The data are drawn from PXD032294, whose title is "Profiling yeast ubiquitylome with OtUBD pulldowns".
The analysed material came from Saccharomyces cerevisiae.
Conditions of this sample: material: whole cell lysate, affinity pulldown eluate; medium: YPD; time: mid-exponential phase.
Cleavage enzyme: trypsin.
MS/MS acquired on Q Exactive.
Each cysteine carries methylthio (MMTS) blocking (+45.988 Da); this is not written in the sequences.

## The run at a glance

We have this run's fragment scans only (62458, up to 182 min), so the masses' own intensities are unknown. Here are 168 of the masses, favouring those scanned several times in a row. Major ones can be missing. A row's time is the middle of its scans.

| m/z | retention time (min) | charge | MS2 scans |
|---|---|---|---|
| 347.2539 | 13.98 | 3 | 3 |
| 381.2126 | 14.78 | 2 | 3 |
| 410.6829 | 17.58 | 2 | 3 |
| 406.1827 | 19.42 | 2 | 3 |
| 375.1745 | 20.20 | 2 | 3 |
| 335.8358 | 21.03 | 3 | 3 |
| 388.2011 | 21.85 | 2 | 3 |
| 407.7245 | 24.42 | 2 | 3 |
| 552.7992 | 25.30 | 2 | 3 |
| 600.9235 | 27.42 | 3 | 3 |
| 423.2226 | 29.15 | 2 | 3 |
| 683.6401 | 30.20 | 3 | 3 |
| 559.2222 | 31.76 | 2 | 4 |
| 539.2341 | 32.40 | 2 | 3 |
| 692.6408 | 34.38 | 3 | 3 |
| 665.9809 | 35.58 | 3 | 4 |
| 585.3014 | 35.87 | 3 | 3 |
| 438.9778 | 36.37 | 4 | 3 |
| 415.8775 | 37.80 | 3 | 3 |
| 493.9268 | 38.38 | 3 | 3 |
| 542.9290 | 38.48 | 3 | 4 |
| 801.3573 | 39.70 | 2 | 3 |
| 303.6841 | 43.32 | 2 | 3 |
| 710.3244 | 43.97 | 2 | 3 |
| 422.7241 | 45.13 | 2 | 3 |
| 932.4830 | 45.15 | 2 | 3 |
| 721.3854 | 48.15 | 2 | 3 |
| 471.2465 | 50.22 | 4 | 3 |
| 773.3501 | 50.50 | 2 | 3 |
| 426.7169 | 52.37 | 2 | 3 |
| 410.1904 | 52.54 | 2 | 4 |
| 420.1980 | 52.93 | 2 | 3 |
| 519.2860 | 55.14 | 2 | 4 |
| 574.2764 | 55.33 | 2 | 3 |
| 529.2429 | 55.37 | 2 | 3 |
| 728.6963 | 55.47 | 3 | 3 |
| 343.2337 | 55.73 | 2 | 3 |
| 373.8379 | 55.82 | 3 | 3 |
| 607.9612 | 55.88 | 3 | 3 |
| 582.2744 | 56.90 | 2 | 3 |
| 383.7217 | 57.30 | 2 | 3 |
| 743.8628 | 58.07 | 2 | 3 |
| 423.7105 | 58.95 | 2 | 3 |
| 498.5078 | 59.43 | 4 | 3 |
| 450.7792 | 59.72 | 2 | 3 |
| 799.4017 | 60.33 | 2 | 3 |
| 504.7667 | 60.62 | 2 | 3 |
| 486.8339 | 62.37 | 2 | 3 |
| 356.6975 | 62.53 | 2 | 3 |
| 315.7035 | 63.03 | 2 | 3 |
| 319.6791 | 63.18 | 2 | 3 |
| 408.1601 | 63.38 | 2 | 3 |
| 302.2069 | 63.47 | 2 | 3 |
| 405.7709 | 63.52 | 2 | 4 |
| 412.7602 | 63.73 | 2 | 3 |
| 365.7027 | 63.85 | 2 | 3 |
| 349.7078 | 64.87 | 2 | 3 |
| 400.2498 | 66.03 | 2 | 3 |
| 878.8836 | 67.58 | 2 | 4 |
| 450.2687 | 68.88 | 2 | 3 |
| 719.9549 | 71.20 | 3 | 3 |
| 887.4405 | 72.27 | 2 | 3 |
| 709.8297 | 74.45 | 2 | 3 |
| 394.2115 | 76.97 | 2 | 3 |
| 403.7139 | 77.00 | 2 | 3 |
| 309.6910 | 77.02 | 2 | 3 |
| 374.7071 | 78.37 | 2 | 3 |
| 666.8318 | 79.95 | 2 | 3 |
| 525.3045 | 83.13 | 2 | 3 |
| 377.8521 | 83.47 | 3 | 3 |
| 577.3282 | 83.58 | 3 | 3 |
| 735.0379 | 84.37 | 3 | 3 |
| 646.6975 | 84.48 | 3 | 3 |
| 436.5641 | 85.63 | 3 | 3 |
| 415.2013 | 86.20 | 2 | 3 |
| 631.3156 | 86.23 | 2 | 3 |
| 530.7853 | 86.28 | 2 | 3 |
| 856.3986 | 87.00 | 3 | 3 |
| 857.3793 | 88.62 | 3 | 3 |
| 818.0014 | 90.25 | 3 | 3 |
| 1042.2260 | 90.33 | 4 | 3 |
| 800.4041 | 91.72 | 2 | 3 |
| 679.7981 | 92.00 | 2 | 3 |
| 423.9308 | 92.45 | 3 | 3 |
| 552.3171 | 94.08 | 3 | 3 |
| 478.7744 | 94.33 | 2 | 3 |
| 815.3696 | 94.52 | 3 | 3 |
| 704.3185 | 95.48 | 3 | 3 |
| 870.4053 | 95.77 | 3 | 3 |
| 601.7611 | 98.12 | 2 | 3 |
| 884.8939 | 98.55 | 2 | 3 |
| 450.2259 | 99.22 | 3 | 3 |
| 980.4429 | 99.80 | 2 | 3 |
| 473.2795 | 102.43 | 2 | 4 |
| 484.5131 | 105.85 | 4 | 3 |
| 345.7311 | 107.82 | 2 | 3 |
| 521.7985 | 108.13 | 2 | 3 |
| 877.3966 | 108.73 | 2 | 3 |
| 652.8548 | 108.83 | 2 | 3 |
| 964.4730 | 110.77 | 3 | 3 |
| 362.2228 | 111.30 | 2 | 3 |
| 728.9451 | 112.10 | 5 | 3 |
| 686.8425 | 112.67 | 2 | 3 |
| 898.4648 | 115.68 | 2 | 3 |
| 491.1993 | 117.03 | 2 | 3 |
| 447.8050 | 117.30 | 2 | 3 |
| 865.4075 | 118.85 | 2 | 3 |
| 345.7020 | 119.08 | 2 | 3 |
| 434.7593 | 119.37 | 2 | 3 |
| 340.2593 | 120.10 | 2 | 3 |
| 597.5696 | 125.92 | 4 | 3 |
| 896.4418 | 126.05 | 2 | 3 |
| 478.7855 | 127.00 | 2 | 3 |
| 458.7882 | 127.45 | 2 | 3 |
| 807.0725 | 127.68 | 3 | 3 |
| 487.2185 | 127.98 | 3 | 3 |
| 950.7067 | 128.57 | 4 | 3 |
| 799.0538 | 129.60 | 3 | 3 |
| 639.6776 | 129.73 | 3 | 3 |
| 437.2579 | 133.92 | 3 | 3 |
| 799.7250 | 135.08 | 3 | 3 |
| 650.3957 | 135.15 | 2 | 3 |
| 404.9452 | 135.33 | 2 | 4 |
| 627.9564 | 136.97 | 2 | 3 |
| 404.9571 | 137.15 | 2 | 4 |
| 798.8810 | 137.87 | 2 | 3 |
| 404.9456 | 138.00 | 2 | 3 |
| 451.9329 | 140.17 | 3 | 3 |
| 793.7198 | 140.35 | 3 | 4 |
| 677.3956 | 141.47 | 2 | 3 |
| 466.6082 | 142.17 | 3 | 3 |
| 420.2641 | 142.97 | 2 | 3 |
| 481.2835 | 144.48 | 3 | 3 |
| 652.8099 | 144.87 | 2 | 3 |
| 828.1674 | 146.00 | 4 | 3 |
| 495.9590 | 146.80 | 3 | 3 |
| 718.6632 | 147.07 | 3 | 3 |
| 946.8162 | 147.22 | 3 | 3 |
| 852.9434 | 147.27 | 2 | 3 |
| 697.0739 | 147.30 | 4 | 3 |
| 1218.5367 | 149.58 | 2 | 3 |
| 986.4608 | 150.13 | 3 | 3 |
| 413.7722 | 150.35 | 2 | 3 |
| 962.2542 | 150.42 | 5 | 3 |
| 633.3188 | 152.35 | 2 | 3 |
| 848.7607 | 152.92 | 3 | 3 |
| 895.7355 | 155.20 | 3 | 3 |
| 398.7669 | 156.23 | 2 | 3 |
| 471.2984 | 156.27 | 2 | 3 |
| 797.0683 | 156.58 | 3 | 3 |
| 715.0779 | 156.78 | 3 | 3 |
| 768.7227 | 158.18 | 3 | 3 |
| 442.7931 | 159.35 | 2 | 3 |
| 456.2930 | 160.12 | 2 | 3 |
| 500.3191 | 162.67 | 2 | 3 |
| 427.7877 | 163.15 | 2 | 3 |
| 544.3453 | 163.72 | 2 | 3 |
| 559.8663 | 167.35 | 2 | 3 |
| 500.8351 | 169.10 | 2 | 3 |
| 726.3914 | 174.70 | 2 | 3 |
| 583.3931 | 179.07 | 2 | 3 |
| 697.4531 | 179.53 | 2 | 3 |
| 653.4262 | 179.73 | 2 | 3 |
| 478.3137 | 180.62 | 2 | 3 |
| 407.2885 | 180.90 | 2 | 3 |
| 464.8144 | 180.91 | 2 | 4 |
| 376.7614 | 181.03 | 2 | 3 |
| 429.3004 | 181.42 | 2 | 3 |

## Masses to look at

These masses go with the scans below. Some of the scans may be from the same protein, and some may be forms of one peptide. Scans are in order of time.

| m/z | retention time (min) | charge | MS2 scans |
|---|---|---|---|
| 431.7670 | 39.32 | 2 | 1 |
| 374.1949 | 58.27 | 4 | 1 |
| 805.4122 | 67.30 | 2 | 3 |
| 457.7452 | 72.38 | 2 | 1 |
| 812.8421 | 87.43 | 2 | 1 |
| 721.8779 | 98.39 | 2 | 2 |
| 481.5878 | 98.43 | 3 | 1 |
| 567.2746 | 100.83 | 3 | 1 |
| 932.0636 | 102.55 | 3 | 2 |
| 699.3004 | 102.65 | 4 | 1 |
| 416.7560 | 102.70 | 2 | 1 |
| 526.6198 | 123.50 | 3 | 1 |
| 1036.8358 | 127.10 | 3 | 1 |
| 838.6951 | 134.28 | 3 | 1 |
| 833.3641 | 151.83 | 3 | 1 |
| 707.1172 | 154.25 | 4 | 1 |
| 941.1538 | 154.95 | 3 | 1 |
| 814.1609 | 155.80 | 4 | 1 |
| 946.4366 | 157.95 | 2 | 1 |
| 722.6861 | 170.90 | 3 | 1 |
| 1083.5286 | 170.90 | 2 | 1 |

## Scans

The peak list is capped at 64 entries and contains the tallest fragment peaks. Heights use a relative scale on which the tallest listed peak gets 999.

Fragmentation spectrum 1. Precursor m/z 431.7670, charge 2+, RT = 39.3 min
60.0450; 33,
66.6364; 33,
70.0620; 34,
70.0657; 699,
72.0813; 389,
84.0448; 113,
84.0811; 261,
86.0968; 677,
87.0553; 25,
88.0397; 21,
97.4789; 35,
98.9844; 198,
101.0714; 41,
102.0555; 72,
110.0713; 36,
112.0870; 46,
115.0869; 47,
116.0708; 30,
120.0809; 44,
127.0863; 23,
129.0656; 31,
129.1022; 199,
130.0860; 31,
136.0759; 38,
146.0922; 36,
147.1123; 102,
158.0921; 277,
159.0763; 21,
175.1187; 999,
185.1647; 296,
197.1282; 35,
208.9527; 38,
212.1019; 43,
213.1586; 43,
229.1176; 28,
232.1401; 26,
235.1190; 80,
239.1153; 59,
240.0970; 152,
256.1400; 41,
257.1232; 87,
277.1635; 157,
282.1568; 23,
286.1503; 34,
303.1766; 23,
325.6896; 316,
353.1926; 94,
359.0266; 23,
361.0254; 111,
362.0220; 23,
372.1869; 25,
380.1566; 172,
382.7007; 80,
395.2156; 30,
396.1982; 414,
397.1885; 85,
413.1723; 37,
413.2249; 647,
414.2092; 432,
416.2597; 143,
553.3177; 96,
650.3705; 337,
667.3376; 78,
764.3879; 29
Marked peaks: 175.12 = y1; 70.07 = imm P; 86.10 = imm L/I; 72.08 = imm V; 650.37 = y5; 325.69 = y5++; 185.16 = a2; 158.09 = y1-NH3; 277.16 = y4++; 416.26 = y3; 84.04 = imm Q-NH3; 553.32 = y4; 235.12 = int(PH); 112.09 = imm R-NH3; 213.16 = b2; 101.07 = imm Q; 110.07 = imm H; 197.13 = int(VP)
Candidate: LVPHQLR
Conf.: 80%

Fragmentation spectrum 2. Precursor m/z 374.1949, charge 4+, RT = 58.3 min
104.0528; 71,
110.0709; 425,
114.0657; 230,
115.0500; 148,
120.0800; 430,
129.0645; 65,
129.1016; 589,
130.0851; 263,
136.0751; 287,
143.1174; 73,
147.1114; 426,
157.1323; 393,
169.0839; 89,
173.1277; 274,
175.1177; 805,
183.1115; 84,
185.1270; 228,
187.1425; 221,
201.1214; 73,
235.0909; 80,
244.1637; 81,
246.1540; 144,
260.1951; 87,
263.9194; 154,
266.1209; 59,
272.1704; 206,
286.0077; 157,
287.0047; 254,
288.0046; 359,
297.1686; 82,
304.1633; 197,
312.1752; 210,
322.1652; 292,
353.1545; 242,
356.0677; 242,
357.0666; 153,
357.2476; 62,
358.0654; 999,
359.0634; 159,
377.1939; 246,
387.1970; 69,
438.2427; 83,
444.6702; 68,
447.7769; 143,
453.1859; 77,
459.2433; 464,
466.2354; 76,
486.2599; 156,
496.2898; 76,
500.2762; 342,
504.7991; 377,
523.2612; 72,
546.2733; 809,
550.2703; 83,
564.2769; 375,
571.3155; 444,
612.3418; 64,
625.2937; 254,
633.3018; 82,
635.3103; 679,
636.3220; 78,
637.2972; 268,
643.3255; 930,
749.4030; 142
Marked peaks: 643.33 = y5; 546.27 = y4; 175.12 = y1; 459.24 = y3; 120.08 = imm F; 110.07 = imm H; 322.17 = y5++; 173.13 = a2; 353.15 = int(SGAH); 312.18 = y2; 183.11 = b2-H2O; 438.24 = a5; 466.24 = b5; 201.12 = b2; 266.12 = int(GAH)
Candidate: LSGAHIGNTPSFHR
Conf.: 99%

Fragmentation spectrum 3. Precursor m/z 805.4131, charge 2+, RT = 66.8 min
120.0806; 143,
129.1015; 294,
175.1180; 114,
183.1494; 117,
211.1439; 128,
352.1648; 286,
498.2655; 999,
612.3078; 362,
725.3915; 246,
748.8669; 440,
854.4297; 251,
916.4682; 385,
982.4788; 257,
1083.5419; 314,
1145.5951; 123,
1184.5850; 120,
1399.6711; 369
Marked peaks: 498.27 = y4; 748.87 = y14++; 1399.67 = y13; 612.31 = y5; 1083.54 = y9; 854.43 = y7; 725.39 = y6; 211.14 = b2; 1184.59 = y10; 183.15 = a2; 175.12 = y1
Candidate: LPGGTTTQEINPPER
Conf.: 99%

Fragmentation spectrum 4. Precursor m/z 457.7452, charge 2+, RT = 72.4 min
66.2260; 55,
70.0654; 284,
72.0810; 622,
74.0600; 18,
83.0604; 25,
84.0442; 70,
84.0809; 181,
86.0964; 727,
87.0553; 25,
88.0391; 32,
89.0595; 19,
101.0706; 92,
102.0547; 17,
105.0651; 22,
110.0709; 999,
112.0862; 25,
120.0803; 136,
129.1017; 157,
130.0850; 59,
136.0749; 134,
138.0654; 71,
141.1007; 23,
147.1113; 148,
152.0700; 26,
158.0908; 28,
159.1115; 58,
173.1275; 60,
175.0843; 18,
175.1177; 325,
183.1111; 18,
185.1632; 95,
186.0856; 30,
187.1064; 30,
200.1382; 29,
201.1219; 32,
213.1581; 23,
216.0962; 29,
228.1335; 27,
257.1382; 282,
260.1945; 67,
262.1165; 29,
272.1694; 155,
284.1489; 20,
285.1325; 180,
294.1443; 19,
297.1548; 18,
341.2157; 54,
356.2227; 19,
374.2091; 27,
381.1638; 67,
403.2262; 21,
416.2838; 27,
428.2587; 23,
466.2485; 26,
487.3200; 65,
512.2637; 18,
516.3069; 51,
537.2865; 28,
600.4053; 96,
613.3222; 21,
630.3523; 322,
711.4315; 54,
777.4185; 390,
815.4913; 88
Marked peaks: 110.07 = imm H; 86.10 = imm L/I; 777.42 = y6; 175.12 = y1; 630.35 = y5; 257.14 = a2; 285.13 = b2; 120.08 = imm F; 381.16 = b3-H2O; 341.22 = int(NIL); 516.31 = y4; 88.04 = imm D; 262.12 = int(FN); 200.14 = int(NI-CO); 158.09 = y1-NH3; 228.13 = int(NI); 112.09 = imm R-NH3; 87.06 = imm N; 613.32 = y5-NH3; 403.23 = y3
Candidate: HFNILDR
Conf.: 99%
Likely also present: VSQIAGVLK (2+, m/z 457.79): 147.11 = y1; 187.11 = b2; 260.19 = y2; 416.28 = y4; 487.32 = y5; 600.41 = y6; 815.49 = y8

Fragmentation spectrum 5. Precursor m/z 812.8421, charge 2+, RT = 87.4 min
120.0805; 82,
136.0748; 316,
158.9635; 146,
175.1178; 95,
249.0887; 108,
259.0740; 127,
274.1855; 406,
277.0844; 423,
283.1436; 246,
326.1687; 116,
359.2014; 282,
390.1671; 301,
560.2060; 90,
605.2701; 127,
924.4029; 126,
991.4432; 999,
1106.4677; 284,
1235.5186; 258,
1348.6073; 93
Marked peaks: 991.44 = y8; 277.08 = b2; 274.19 = y2; 390.17 = b3; 1106.47 = y9; 1235.52 = y10; 259.07 = b2-H2O; 326.17 = b3-CH4SO; 249.09 = a2; 175.12 = y1; 1348.61 = y11; 120.08 = imm F
Candidate: M[Oxidation]ELEDPNEFDDVR
Conf.: 99%

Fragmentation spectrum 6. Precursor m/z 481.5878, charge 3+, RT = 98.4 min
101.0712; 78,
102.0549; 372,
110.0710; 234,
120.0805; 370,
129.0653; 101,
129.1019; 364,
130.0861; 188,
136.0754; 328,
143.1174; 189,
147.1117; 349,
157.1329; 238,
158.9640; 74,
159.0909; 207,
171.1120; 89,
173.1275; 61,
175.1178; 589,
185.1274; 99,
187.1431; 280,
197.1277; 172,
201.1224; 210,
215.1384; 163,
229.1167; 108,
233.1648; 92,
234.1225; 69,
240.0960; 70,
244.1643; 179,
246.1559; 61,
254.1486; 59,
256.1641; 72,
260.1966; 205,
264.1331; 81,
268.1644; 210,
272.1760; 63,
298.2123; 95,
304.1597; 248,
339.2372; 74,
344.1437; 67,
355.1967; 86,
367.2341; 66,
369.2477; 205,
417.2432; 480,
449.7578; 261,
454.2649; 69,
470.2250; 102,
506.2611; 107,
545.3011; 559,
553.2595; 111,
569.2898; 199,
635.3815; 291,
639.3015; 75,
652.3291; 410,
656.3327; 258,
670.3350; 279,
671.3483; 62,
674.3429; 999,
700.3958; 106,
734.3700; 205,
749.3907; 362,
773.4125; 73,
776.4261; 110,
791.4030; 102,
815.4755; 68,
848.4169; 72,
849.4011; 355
Marked peaks: 674.34 = y5; 175.12 = y1; 545.30 = y4; 417.24 = y3; 652.33 = b7-H2O; 102.05 = imm E; 670.34 = b7; 656.33 = y5-H2O; 304.16 = y2; 268.16 = b3; 569.29 = b6; 197.13 = b2; 470.23 = int(PAVSD); 355.20 = int(PAVS); 101.07 = imm Q; 339.24 = a4; 773.41 = y6; 454.26 = b5; 367.23 = b4
Candidate: VPAVSDTVEQLER
Conf.: 99%

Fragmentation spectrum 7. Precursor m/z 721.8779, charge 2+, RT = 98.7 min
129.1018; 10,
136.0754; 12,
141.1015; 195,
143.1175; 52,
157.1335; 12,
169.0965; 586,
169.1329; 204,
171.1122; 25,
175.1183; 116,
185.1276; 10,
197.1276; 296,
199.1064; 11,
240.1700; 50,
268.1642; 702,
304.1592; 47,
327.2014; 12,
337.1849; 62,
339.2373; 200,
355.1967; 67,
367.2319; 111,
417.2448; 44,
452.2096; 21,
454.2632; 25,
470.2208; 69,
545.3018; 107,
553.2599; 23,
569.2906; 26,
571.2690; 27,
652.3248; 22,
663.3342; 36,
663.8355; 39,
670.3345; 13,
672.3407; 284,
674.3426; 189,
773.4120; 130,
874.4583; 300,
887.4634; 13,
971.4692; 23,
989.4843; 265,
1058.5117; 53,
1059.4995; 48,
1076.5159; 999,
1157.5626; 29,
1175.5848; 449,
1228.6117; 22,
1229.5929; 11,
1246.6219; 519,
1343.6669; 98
The same neutral mass as scan 6, at another charge and at about the same time. The peaks in common include scan 6's b6, b7, y1, y2, y3, y4, y5 and y6.
Marked peaks: 1076.52 = y9; 268.16 = b3; 169.10 = int(PA); 1246.62 = y11; 1175.58 = y10; 874.46 = y7; 197.13 = b2; 672.34 = y12++; 989.48 = y8; 169.13 = a2; 339.24 = a4; 141.10 = int(PA-CO); 674.34 = y5; 773.41 = y6; 175.12 = y1; 367.23 = b4; 545.30 = y4; 1343.67 = y12; 470.22 = int(PAVSD); 355.20 = int(PAVS); 1058.51 = y9-H2O; 143.12 = int(AV-CO); 240.17 = a3; 1059.50 = y9-NH3; 304.16 = y2; 417.24 = y3; 663.84 = y12-H2O++ iso1; 663.33 = y12-H2O++; 571.27 = int(PAVSDT); 569.29 = b6; 171.11 = int(AV); 454.26 = b5; 971.47 = y8-H2O; 1228.61 = y11-H2O; 652.32 = b7-H2O; 670.33 = b7; 1229.59 = y11-NH3
Candidate: VPAVSDTVEQLER
Conf.: 99%

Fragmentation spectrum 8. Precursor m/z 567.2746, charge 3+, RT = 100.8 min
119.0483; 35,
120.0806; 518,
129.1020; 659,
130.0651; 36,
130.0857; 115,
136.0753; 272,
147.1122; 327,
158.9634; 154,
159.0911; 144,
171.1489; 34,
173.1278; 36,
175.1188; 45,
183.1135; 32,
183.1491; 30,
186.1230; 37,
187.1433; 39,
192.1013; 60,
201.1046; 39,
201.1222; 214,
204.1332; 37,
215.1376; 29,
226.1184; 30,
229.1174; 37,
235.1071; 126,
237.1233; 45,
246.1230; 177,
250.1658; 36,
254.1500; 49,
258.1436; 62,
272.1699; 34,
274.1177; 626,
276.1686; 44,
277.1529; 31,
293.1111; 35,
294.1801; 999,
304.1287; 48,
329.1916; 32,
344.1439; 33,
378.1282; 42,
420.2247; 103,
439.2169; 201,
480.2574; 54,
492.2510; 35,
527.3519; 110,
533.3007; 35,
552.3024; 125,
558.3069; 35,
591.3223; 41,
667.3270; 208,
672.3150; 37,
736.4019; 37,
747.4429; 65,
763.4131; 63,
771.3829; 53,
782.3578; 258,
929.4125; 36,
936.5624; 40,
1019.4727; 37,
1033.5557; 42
Marked peaks: 129.10 = y1-H2O; 120.08 = imm F; 147.11 = y1; 136.08 = imm Y; 782.36 = y6; 667.33 = y5; 439.22 = y3; 552.30 = y4; 130.09 = y1-NH3; 258.14 = y2-H2O; 771.38 = b7; 378.13 = int(DFD); 672.32 = y11++; 929.41 = y7; 344.14 = int(DDI)
Candidate: VKEGIEDFDDIYEK
Conf.: 99%

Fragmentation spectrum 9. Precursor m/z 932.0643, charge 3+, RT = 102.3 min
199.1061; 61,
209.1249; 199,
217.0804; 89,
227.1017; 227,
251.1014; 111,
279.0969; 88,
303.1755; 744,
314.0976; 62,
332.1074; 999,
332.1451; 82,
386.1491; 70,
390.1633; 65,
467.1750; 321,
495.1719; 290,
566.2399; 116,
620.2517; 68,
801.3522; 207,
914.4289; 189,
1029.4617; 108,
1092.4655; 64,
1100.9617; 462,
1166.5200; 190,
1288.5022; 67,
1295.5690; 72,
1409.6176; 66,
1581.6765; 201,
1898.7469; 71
Marked peaks: 332.11 = b3; 303.18 = y2; 1100.96 = y18++; 467.18 = a4; 495.17 = b4; 227.10 = int(PE); 801.35 = y6; 1581.68 = y13; 1166.52 = y9; 914.43 = y7; 251.10 = int(DY-CO); 1029.46 = y8; 217.08 = b2; 279.10 = int(DY); 332.15 = int(TET); 1295.57 = y10; 620.25 = int(PEYTE); 1409.62 = y11; 390.16 = int(PEY); 1092.47 = y18-NH3++; 314.10 = b3-H2O; 199.11 = int(PE-CO)
Candidate: TDDYVPEYTETANEHDLGYYDQR
Conf.: 99%

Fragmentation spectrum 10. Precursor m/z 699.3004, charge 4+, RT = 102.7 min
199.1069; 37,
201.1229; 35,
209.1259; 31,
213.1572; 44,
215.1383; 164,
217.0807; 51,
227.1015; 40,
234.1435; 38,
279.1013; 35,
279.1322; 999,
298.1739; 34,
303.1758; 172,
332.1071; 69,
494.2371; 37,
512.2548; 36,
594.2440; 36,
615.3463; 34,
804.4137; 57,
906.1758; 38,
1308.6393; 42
Same neutral mass as scan 9, in a different charge state and at about the same time. Recurring here: that scan's b2, b3 and y2.
Marked peaks: 303.18 = y2; 332.11 = b3; 217.08 = b2; 594.24 = b5
Candidate: TDDYVPEYTETANEHDLGYYDQR
Conf.: 60%

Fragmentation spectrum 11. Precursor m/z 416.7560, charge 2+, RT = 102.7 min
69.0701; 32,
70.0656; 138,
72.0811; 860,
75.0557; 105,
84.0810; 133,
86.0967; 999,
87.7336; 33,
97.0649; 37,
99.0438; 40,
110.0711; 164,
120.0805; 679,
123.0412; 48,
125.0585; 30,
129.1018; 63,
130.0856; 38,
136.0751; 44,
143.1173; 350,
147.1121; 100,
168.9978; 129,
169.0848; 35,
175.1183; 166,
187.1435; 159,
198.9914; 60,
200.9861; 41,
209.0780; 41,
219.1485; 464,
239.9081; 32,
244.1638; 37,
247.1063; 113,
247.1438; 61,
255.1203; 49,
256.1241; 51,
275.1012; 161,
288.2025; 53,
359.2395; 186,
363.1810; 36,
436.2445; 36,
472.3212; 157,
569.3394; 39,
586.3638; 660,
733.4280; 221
Marked peaks: 86.10 = imm L/I; 72.08 = imm V; 120.08 = imm F; 586.36 = y5; 219.15 = a2; 733.43 = y6; 359.24 = y3; 175.12 = y1; 472.32 = y4; 247.14 = b2; 288.20 = y2; 569.34 = y5-NH3
Candidate: VFNLALR
Conf.: 99%

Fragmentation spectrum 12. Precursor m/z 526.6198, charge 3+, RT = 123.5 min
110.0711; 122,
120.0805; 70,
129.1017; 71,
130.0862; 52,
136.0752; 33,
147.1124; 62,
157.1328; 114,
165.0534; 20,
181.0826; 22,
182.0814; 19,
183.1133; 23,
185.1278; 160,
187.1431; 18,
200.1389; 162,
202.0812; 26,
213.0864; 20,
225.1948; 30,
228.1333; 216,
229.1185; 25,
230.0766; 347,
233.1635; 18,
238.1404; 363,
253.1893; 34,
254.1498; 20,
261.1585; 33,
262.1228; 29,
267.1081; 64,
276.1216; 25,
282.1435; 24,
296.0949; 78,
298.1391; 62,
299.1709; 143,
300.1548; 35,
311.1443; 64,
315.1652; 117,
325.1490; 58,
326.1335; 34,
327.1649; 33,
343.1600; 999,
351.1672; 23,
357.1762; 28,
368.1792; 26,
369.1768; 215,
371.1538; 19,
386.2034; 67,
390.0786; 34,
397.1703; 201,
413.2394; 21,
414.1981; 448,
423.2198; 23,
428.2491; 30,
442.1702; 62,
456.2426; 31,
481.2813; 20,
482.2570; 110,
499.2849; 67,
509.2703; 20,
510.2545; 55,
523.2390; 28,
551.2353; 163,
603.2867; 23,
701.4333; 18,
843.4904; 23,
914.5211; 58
Marked peaks: 551.24 = b4; 110.07 = imm H; 129.10 = y1-H2O; 120.08 = imm F; 267.11 = b2; 147.11 = y1; 914.52 = y8; 130.09 = y1-NH3; 523.24 = a4; 368.18 = b6++; 276.12 = b4++; 603.29 = b10++; 843.49 = y7; 413.24 = y7-H2O++; 187.14 = y3++
Candidate: HEFHIANLENILK
Conf.: 90%

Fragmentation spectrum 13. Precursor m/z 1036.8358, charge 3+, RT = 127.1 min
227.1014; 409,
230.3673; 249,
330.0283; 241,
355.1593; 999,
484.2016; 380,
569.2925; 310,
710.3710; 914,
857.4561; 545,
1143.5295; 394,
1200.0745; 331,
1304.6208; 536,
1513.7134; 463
Marked peaks: 355.16 = b3; 710.37 = b6; 857.46 = y9; 1304.62 = y14; 227.10 = b2; 1143.53 = y23++; 484.20 = b4; 1200.07 = y24++
Candidate: PEQELLIGQEMNTLHAGSSTDGINVGNAGR
Conf.: 60%

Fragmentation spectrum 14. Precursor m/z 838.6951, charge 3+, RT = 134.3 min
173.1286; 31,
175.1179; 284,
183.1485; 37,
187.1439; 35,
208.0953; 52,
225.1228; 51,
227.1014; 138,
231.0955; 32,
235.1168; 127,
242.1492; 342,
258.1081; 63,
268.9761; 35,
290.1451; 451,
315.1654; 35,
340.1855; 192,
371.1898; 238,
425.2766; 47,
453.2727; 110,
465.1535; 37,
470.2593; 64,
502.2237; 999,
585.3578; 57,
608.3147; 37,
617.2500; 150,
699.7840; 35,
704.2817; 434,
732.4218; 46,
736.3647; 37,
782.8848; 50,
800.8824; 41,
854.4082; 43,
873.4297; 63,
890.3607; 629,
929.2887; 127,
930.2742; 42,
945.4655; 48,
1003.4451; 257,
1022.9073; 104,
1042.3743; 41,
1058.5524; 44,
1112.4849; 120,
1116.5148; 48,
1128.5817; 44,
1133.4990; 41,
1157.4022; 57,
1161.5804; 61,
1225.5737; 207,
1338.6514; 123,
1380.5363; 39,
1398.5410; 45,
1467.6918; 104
Marked peaks: 502.22 = y4; 890.36 = y7; 290.15 = y2; 704.28 = y6; 242.15 = b2; 175.12 = y1; 1003.45 = y8; 371.19 = b3; 617.25 = y5; 235.12 = int(PH); 1022.91 = y17++; 470.26 = b4; 258.11 = int(QE); 225.12 = b2-NH3; 1398.54 = b12
Candidate: IQEVPHEGPM[Oxidation]CDLLWSDPDDR
Conf.: 99%

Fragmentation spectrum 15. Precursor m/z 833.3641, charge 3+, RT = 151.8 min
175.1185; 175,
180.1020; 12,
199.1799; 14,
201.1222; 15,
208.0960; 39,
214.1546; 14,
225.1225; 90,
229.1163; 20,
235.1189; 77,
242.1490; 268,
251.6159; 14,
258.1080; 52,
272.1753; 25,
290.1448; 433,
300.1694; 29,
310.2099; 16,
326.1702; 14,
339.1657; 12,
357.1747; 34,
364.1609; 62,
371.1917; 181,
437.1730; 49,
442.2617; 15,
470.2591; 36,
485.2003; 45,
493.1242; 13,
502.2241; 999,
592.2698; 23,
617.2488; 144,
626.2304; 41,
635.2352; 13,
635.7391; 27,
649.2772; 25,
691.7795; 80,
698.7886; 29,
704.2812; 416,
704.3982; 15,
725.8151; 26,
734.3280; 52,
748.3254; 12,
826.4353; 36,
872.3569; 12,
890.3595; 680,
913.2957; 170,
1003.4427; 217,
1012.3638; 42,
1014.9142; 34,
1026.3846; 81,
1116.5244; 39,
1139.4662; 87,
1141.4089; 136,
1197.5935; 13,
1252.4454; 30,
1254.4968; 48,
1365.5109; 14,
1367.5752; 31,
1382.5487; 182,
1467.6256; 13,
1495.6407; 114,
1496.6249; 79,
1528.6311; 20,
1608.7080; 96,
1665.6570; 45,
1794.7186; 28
Compared with scan 14, the neutral mass is about 15.99 Da lighter. Shared peaks include scan 14's b4, y1, y2, y4, y5, y6, y7 and y8. Shifted by that mass, divided by the ion's charge: that scan's b12 to 1382.55, y17++ to 1014.91.
Marked peaks: 502.22 = y4; 890.36 = y7; 290.14 = y2; 704.28 = y6; 242.15 = b2; 1003.44 = y8; 1382.55 = b12; 371.19 = b3; 175.12 = y1; 617.25 = y5; 1495.64 = b13; 1608.71 = b14; 225.12 = b2-NH3; 691.78 = b12++; 235.12 = int(PH); 364.16 = int(PHE); 258.11 = int(QE); 437.17 = y7-NH3++; 485.20 = y4-NH3; 1665.66 = y14; 1116.52 = y9; 470.26 = b4; 357.17 = int(QEV); 1014.91 = y17++; 300.17 = int(LW); 1794.72 = y15; 649.28 = int(PHEGPM); 272.18 = int(LW-CO); 229.12 = int(EV); 201.12 = int(EV-CO); 442.26 = a4; 214.15 = a2; 1365.51 = b12-NH3; 326.17 = int(EVP); 251.62 = y4++; 493.12 = int(PMCD); 872.36 = y7-H2O; 339.17 = int(QEV-H2O); 748.33 = b13++
Candidate: IQEVPHEGPMCDLLWSDPDDR
Conf.: 99%

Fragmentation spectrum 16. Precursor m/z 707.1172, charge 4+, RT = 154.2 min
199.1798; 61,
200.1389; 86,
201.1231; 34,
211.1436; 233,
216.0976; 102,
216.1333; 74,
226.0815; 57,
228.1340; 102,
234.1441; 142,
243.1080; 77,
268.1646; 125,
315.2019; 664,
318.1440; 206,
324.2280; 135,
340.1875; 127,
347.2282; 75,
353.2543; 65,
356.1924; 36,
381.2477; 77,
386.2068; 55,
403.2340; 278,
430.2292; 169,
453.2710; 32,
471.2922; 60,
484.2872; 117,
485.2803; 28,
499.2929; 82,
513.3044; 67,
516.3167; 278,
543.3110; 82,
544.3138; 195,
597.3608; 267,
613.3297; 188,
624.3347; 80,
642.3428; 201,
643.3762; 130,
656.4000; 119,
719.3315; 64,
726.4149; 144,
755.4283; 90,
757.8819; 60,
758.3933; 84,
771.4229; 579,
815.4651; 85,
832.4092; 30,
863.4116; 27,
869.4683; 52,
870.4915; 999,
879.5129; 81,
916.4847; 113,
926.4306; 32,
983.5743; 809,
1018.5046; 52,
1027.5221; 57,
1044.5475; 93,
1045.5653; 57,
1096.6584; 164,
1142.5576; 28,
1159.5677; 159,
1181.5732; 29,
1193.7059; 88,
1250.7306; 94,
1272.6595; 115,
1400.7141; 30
Marked peaks: 642.34 = b6; 613.33 = y5; 1159.57 = y9; 726.41 = y6; 234.14 = y2; 340.19 = int(PLE); 484.29 = y4; 1272.66 = y10; 916.48 = y7; 1044.55 = y8; 755.43 = b7; 624.33 = b6-H2O; 347.23 = y3; 216.13 = y2-H2O; 513.30 = b5; 757.88 = y12++; 1027.52 = y8-NH3; 869.47 = b8; 356.19 = int(INQ); 453.27 = int(PLEL); 1400.71 = y11; 1181.57 = b11-NH3; 1142.56 = y9-NH3
Candidate: SSKPLELNNTNINQLDQW[Trp->Kynurenin]IEHLSK
Conf.: 90%

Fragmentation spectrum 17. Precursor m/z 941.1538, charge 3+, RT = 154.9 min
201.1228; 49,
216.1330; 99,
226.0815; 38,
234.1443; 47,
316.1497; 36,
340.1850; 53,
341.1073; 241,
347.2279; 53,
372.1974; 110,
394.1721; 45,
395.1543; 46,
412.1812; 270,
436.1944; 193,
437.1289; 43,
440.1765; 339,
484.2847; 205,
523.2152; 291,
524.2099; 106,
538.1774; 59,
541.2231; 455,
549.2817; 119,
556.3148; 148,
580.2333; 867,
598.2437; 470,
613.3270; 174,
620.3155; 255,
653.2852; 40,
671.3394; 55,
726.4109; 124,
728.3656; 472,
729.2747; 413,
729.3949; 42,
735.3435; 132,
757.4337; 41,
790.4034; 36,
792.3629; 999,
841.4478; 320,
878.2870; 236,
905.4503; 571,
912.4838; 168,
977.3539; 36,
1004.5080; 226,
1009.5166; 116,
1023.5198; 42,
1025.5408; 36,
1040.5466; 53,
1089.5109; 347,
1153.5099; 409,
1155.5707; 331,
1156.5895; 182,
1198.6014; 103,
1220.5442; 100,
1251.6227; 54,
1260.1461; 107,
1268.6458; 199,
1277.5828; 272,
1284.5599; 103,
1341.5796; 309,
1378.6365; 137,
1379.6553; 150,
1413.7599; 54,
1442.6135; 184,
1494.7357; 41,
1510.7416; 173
Relative to scan 16, the neutral mass is about 4.00 Da lighter. Recurring here: scan 16's y2, y3, y4, y5 and y6. Shifted by that mass: scan 16's y7 to 912.48, y8 to 1040.55, y9 to 1155.57, y10 to 1268.65.
Marked peaks: 1155.57 = y9; 484.28 = y4; 1268.65 = y10; 613.33 = y5; 1510.74 = y12; 912.48 = y7; 726.41 = y6; 1260.15 = y21++; 1198.60 = b11; 216.13 = y2-H2O; 1251.62 = y10-NH3; 1040.55 = y8; 347.23 = y3; 234.14 = y2; 1023.52 = y8-NH3
Candidate: SSKPLELNNTNINQLDQWIEHLSK
Conf.: 99%

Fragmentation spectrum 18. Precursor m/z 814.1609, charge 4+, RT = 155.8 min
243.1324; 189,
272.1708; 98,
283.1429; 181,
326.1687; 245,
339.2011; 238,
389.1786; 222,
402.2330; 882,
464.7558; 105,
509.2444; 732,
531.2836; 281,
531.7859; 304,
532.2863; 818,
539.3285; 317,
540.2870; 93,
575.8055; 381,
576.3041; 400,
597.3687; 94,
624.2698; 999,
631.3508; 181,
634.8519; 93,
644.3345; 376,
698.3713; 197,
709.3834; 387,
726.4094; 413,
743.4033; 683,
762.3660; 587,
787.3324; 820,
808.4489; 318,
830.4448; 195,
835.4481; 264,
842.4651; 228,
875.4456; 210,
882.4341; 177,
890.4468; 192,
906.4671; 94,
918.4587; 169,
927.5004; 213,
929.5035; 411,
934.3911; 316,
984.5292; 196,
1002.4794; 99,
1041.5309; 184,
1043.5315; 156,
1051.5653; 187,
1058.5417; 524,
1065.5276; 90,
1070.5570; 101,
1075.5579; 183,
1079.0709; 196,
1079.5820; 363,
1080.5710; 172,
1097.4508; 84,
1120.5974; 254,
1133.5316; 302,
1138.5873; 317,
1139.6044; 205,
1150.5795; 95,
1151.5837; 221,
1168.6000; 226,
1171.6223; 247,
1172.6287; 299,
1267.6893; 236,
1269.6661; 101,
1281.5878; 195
Marked peaks: 624.27 = y5; 787.33 = y6; 509.24 = y4; 726.41 = b6; 709.38 = b6-NH3; 1079.58 = b20++ iso1; 1138.59 = b10; 934.39 = y7; 1120.60 = b10-H2O; 326.17 = int(PLD); 339.20 = b3-NH3; 1151.58 = b21-H2O++; 1079.07 = b20++; 1281.59 = y10; 1051.57 = b9; 1070.56 = b20-NH3++; 597.37 = b5; 1097.45 = y8
Candidate: KLNLQEPLDSIATSPVHELAYFYN[Deamidated]GYNR
Conf.: 90%

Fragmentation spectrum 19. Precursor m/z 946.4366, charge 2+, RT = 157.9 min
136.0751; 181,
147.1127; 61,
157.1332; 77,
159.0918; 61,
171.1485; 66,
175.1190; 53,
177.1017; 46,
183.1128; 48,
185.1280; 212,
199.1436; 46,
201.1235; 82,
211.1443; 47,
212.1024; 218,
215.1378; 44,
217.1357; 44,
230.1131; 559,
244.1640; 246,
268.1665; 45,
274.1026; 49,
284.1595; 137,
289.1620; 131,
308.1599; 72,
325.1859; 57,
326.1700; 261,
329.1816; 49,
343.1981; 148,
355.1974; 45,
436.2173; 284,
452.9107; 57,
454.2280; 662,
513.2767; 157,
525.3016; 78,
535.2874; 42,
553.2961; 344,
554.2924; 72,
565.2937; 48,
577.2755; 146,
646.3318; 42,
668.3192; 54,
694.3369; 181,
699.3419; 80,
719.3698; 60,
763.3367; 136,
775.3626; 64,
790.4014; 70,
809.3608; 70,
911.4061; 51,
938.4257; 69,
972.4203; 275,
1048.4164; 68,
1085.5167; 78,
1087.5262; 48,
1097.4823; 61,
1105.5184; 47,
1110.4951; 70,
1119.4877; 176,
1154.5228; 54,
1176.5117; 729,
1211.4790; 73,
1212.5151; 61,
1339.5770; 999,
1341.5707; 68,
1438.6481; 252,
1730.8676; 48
Marked peaks: 1339.58 = y10; 1176.51 = y9; 454.23 = b4; 230.11 = int(TQ); 553.30 = b5; 436.22 = b4-H2O; 972.42 = y7; 326.17 = b3; 1438.65 = y11; 212.10 = int(TQ-H2O); 694.34 = y5; 136.08 = imm Y; 1119.49 = y8; 343.20 = int(ITQ); 525.30 = a5; 308.16 = b3-H2O; 809.36 = y6; 147.11 = y1; 325.19 = int(ITQ-H2O); 329.18 = int(TQV); 565.29 = y4; 215.14 = int(IT); 535.29 = b5-H2O
Candidate: [Gln->pyro-Glu]-QITQVYGFYDECLRK
Conf.: 99%

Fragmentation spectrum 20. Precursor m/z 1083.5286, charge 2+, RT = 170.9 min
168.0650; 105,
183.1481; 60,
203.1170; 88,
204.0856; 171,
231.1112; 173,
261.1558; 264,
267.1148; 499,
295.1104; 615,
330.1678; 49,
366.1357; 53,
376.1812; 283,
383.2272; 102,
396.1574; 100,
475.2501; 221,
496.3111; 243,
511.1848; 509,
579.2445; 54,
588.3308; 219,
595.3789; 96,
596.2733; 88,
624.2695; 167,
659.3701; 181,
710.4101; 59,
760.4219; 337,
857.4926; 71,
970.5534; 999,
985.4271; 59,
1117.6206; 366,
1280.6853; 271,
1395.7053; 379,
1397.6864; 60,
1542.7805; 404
Marked peaks: 970.55 = y9; 295.11 = b2; 511.18 = b4; 267.11 = a2; 1542.78 = y13; 1395.71 = y12; 1117.62 = y10; 760.42 = y7; 376.18 = y3; 1280.69 = y11; 261.16 = y2; 496.31 = int(PITAL); 475.25 = y4; 588.33 = y5; 659.37 = y6; 231.11 = b2-CH4SO; 624.27 = b5; 383.23 = int(PITA); 396.16 = b3; 595.38 = int(PITALV); 596.27 = a5; 985.43 = b8-CH4SO; 330.17 = int(TDL)
Candidate: M[Oxidation]FTDLFDYFPITALVDNK
Conf.: 99%

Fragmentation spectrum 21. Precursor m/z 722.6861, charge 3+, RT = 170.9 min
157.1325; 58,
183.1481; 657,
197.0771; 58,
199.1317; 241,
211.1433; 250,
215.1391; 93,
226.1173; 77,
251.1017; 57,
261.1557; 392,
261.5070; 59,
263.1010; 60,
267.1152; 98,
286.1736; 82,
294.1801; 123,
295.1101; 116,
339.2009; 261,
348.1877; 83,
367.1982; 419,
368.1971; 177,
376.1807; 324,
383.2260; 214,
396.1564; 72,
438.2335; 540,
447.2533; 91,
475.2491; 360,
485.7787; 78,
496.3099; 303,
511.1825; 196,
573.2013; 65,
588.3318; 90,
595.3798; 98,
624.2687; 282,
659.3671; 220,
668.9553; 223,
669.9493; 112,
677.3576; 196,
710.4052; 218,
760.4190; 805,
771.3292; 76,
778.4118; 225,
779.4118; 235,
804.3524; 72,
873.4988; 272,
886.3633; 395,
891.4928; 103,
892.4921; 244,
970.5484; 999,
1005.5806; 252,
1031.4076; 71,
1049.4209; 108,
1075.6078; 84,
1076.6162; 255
The same neutral mass as scan 20, in a different charge state and at about the same time. Shared peaks include scan 20's b5, y2, y3, y4, y5, y6, y7 and y9.
Marked peaks: 970.55 = y9; 760.42 = y7; 183.15 = int(PI-CO); 886.36 = b7; 261.16 = y2; 475.25 = y4; 376.18 = y3; 496.31 = int(PITAL); 624.27 = b5; 873.50 = y8; 211.14 = int(PI); 659.37 = y6; 383.23 = int(PITA); 511.18 = b4; 295.11 = b2; 1049.42 = b8; 267.12 = a2; 595.38 = int(PITALV); 215.14 = int(IT); 588.33 = y5; 286.17 = int(ITA); 485.78 = y9++; 771.33 = b6; 396.16 = b3; 1031.41 = b8-H2O; 263.10 = int(FD)
Candidate: M[Oxidation]FTDLFDYFPITALVDNK
Conf.: 99%

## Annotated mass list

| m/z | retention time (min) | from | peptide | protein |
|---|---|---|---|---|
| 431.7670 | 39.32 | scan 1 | LVPHQLR (uncertain) | BSD2, if the peptide is right |
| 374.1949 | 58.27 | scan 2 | LSGAHIGNTPSFHR | IML2 |
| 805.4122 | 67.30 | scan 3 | LPGGTTTQEINPPER | RCR1 |
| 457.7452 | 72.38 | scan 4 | HFNILDR | BSD2 |
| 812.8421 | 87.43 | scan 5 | M[Oxidation]ELEDPNEFDDVR | BSD2 |
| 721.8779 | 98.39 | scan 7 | VPAVSDTVEQLER | RCR1 |
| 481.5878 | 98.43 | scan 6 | VPAVSDTVEQLER | RCR1 |
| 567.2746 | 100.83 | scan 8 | VKEGIEDFDDIYEK | NOT5 |
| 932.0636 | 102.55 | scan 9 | TDDYVPEYTETANEHDLGYYDQR | RCR1 |
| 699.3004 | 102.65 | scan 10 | TDDYVPEYTETANEHDLGYYDQR (uncertain) | RCR1, if the peptide is right |
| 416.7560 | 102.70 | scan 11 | VFNLALR | PAP1 |
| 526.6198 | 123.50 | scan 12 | HEFHIANLENILK | NOT5 |
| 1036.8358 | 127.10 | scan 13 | PEQELLIGQEMNTLHAGSSTDGINVGNAGR (uncertain) | BSD2, if the peptide is right |
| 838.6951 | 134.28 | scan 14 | IQEVPHEGPM[Oxidation]CDLLWSDPDDR | PPH21 (or a close relative) |
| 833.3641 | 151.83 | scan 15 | IQEVPHEGPMCDLLWSDPDDR | PPH21 (or a close relative) |
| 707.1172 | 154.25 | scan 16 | SSKPLELNNTNINQLDQW[Trp->Kynurenin]IEHLSK | PPH21 |
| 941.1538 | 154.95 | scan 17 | SSKPLELNNTNINQLDQWIEHLSK | PPH21 |
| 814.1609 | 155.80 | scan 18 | KLNLQEPLDSIATSPVHELAYFYN[Deamidated]GYNR | IML2 |
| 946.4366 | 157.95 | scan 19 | [Gln->pyro-Glu]-QITQVYGFYDECLRK | PPH21 (or a close relative) |
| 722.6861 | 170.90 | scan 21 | M[Oxidation]FTDLFDYFPITALVDNK | PPH21 |
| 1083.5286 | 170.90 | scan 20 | M[Oxidation]FTDLFDYFPITALVDNK | PPH21 |

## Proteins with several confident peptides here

- Scans 2 and 18: 2 peptides of Inclusion body clearance protein IML2 (IML2, P47031). These scans cover residues 240-253 and 564-591 of its 731 residues.
- Scans 3, 6, 7 and 9: 3 peptides of Protein RCR1 (RCR1, P38212). These scans cover residues 100-122 and 179-206 of its 213 residues. Scan 10 may belong here too.
- Scans 4 and 5: 2 peptides of Metal homeostatis protein BSD2 (BSD2, P38356). These scans cover residues 88-94 and 243-255 of its 321 residues. Scans 1 and 13 may belong here too.
- Scans 8 and 12: 2 peptides of General negative regulator of transcription subunit 5 (NOT5, Q12514). These scans cover residues 17-30 and 157-169 of its 560 residues.
- Scans 14, 15, 16, 17, 19, 20 and 21: 4 peptides of Serine/threonine-protein phosphatase PP2A-1 catalytic subunit (PPH21, P23594). These scans cover residues 56-79, 182-196, 205-222 and 246-266 of its 369 residues. 2 of the peptides could also come from a close relative.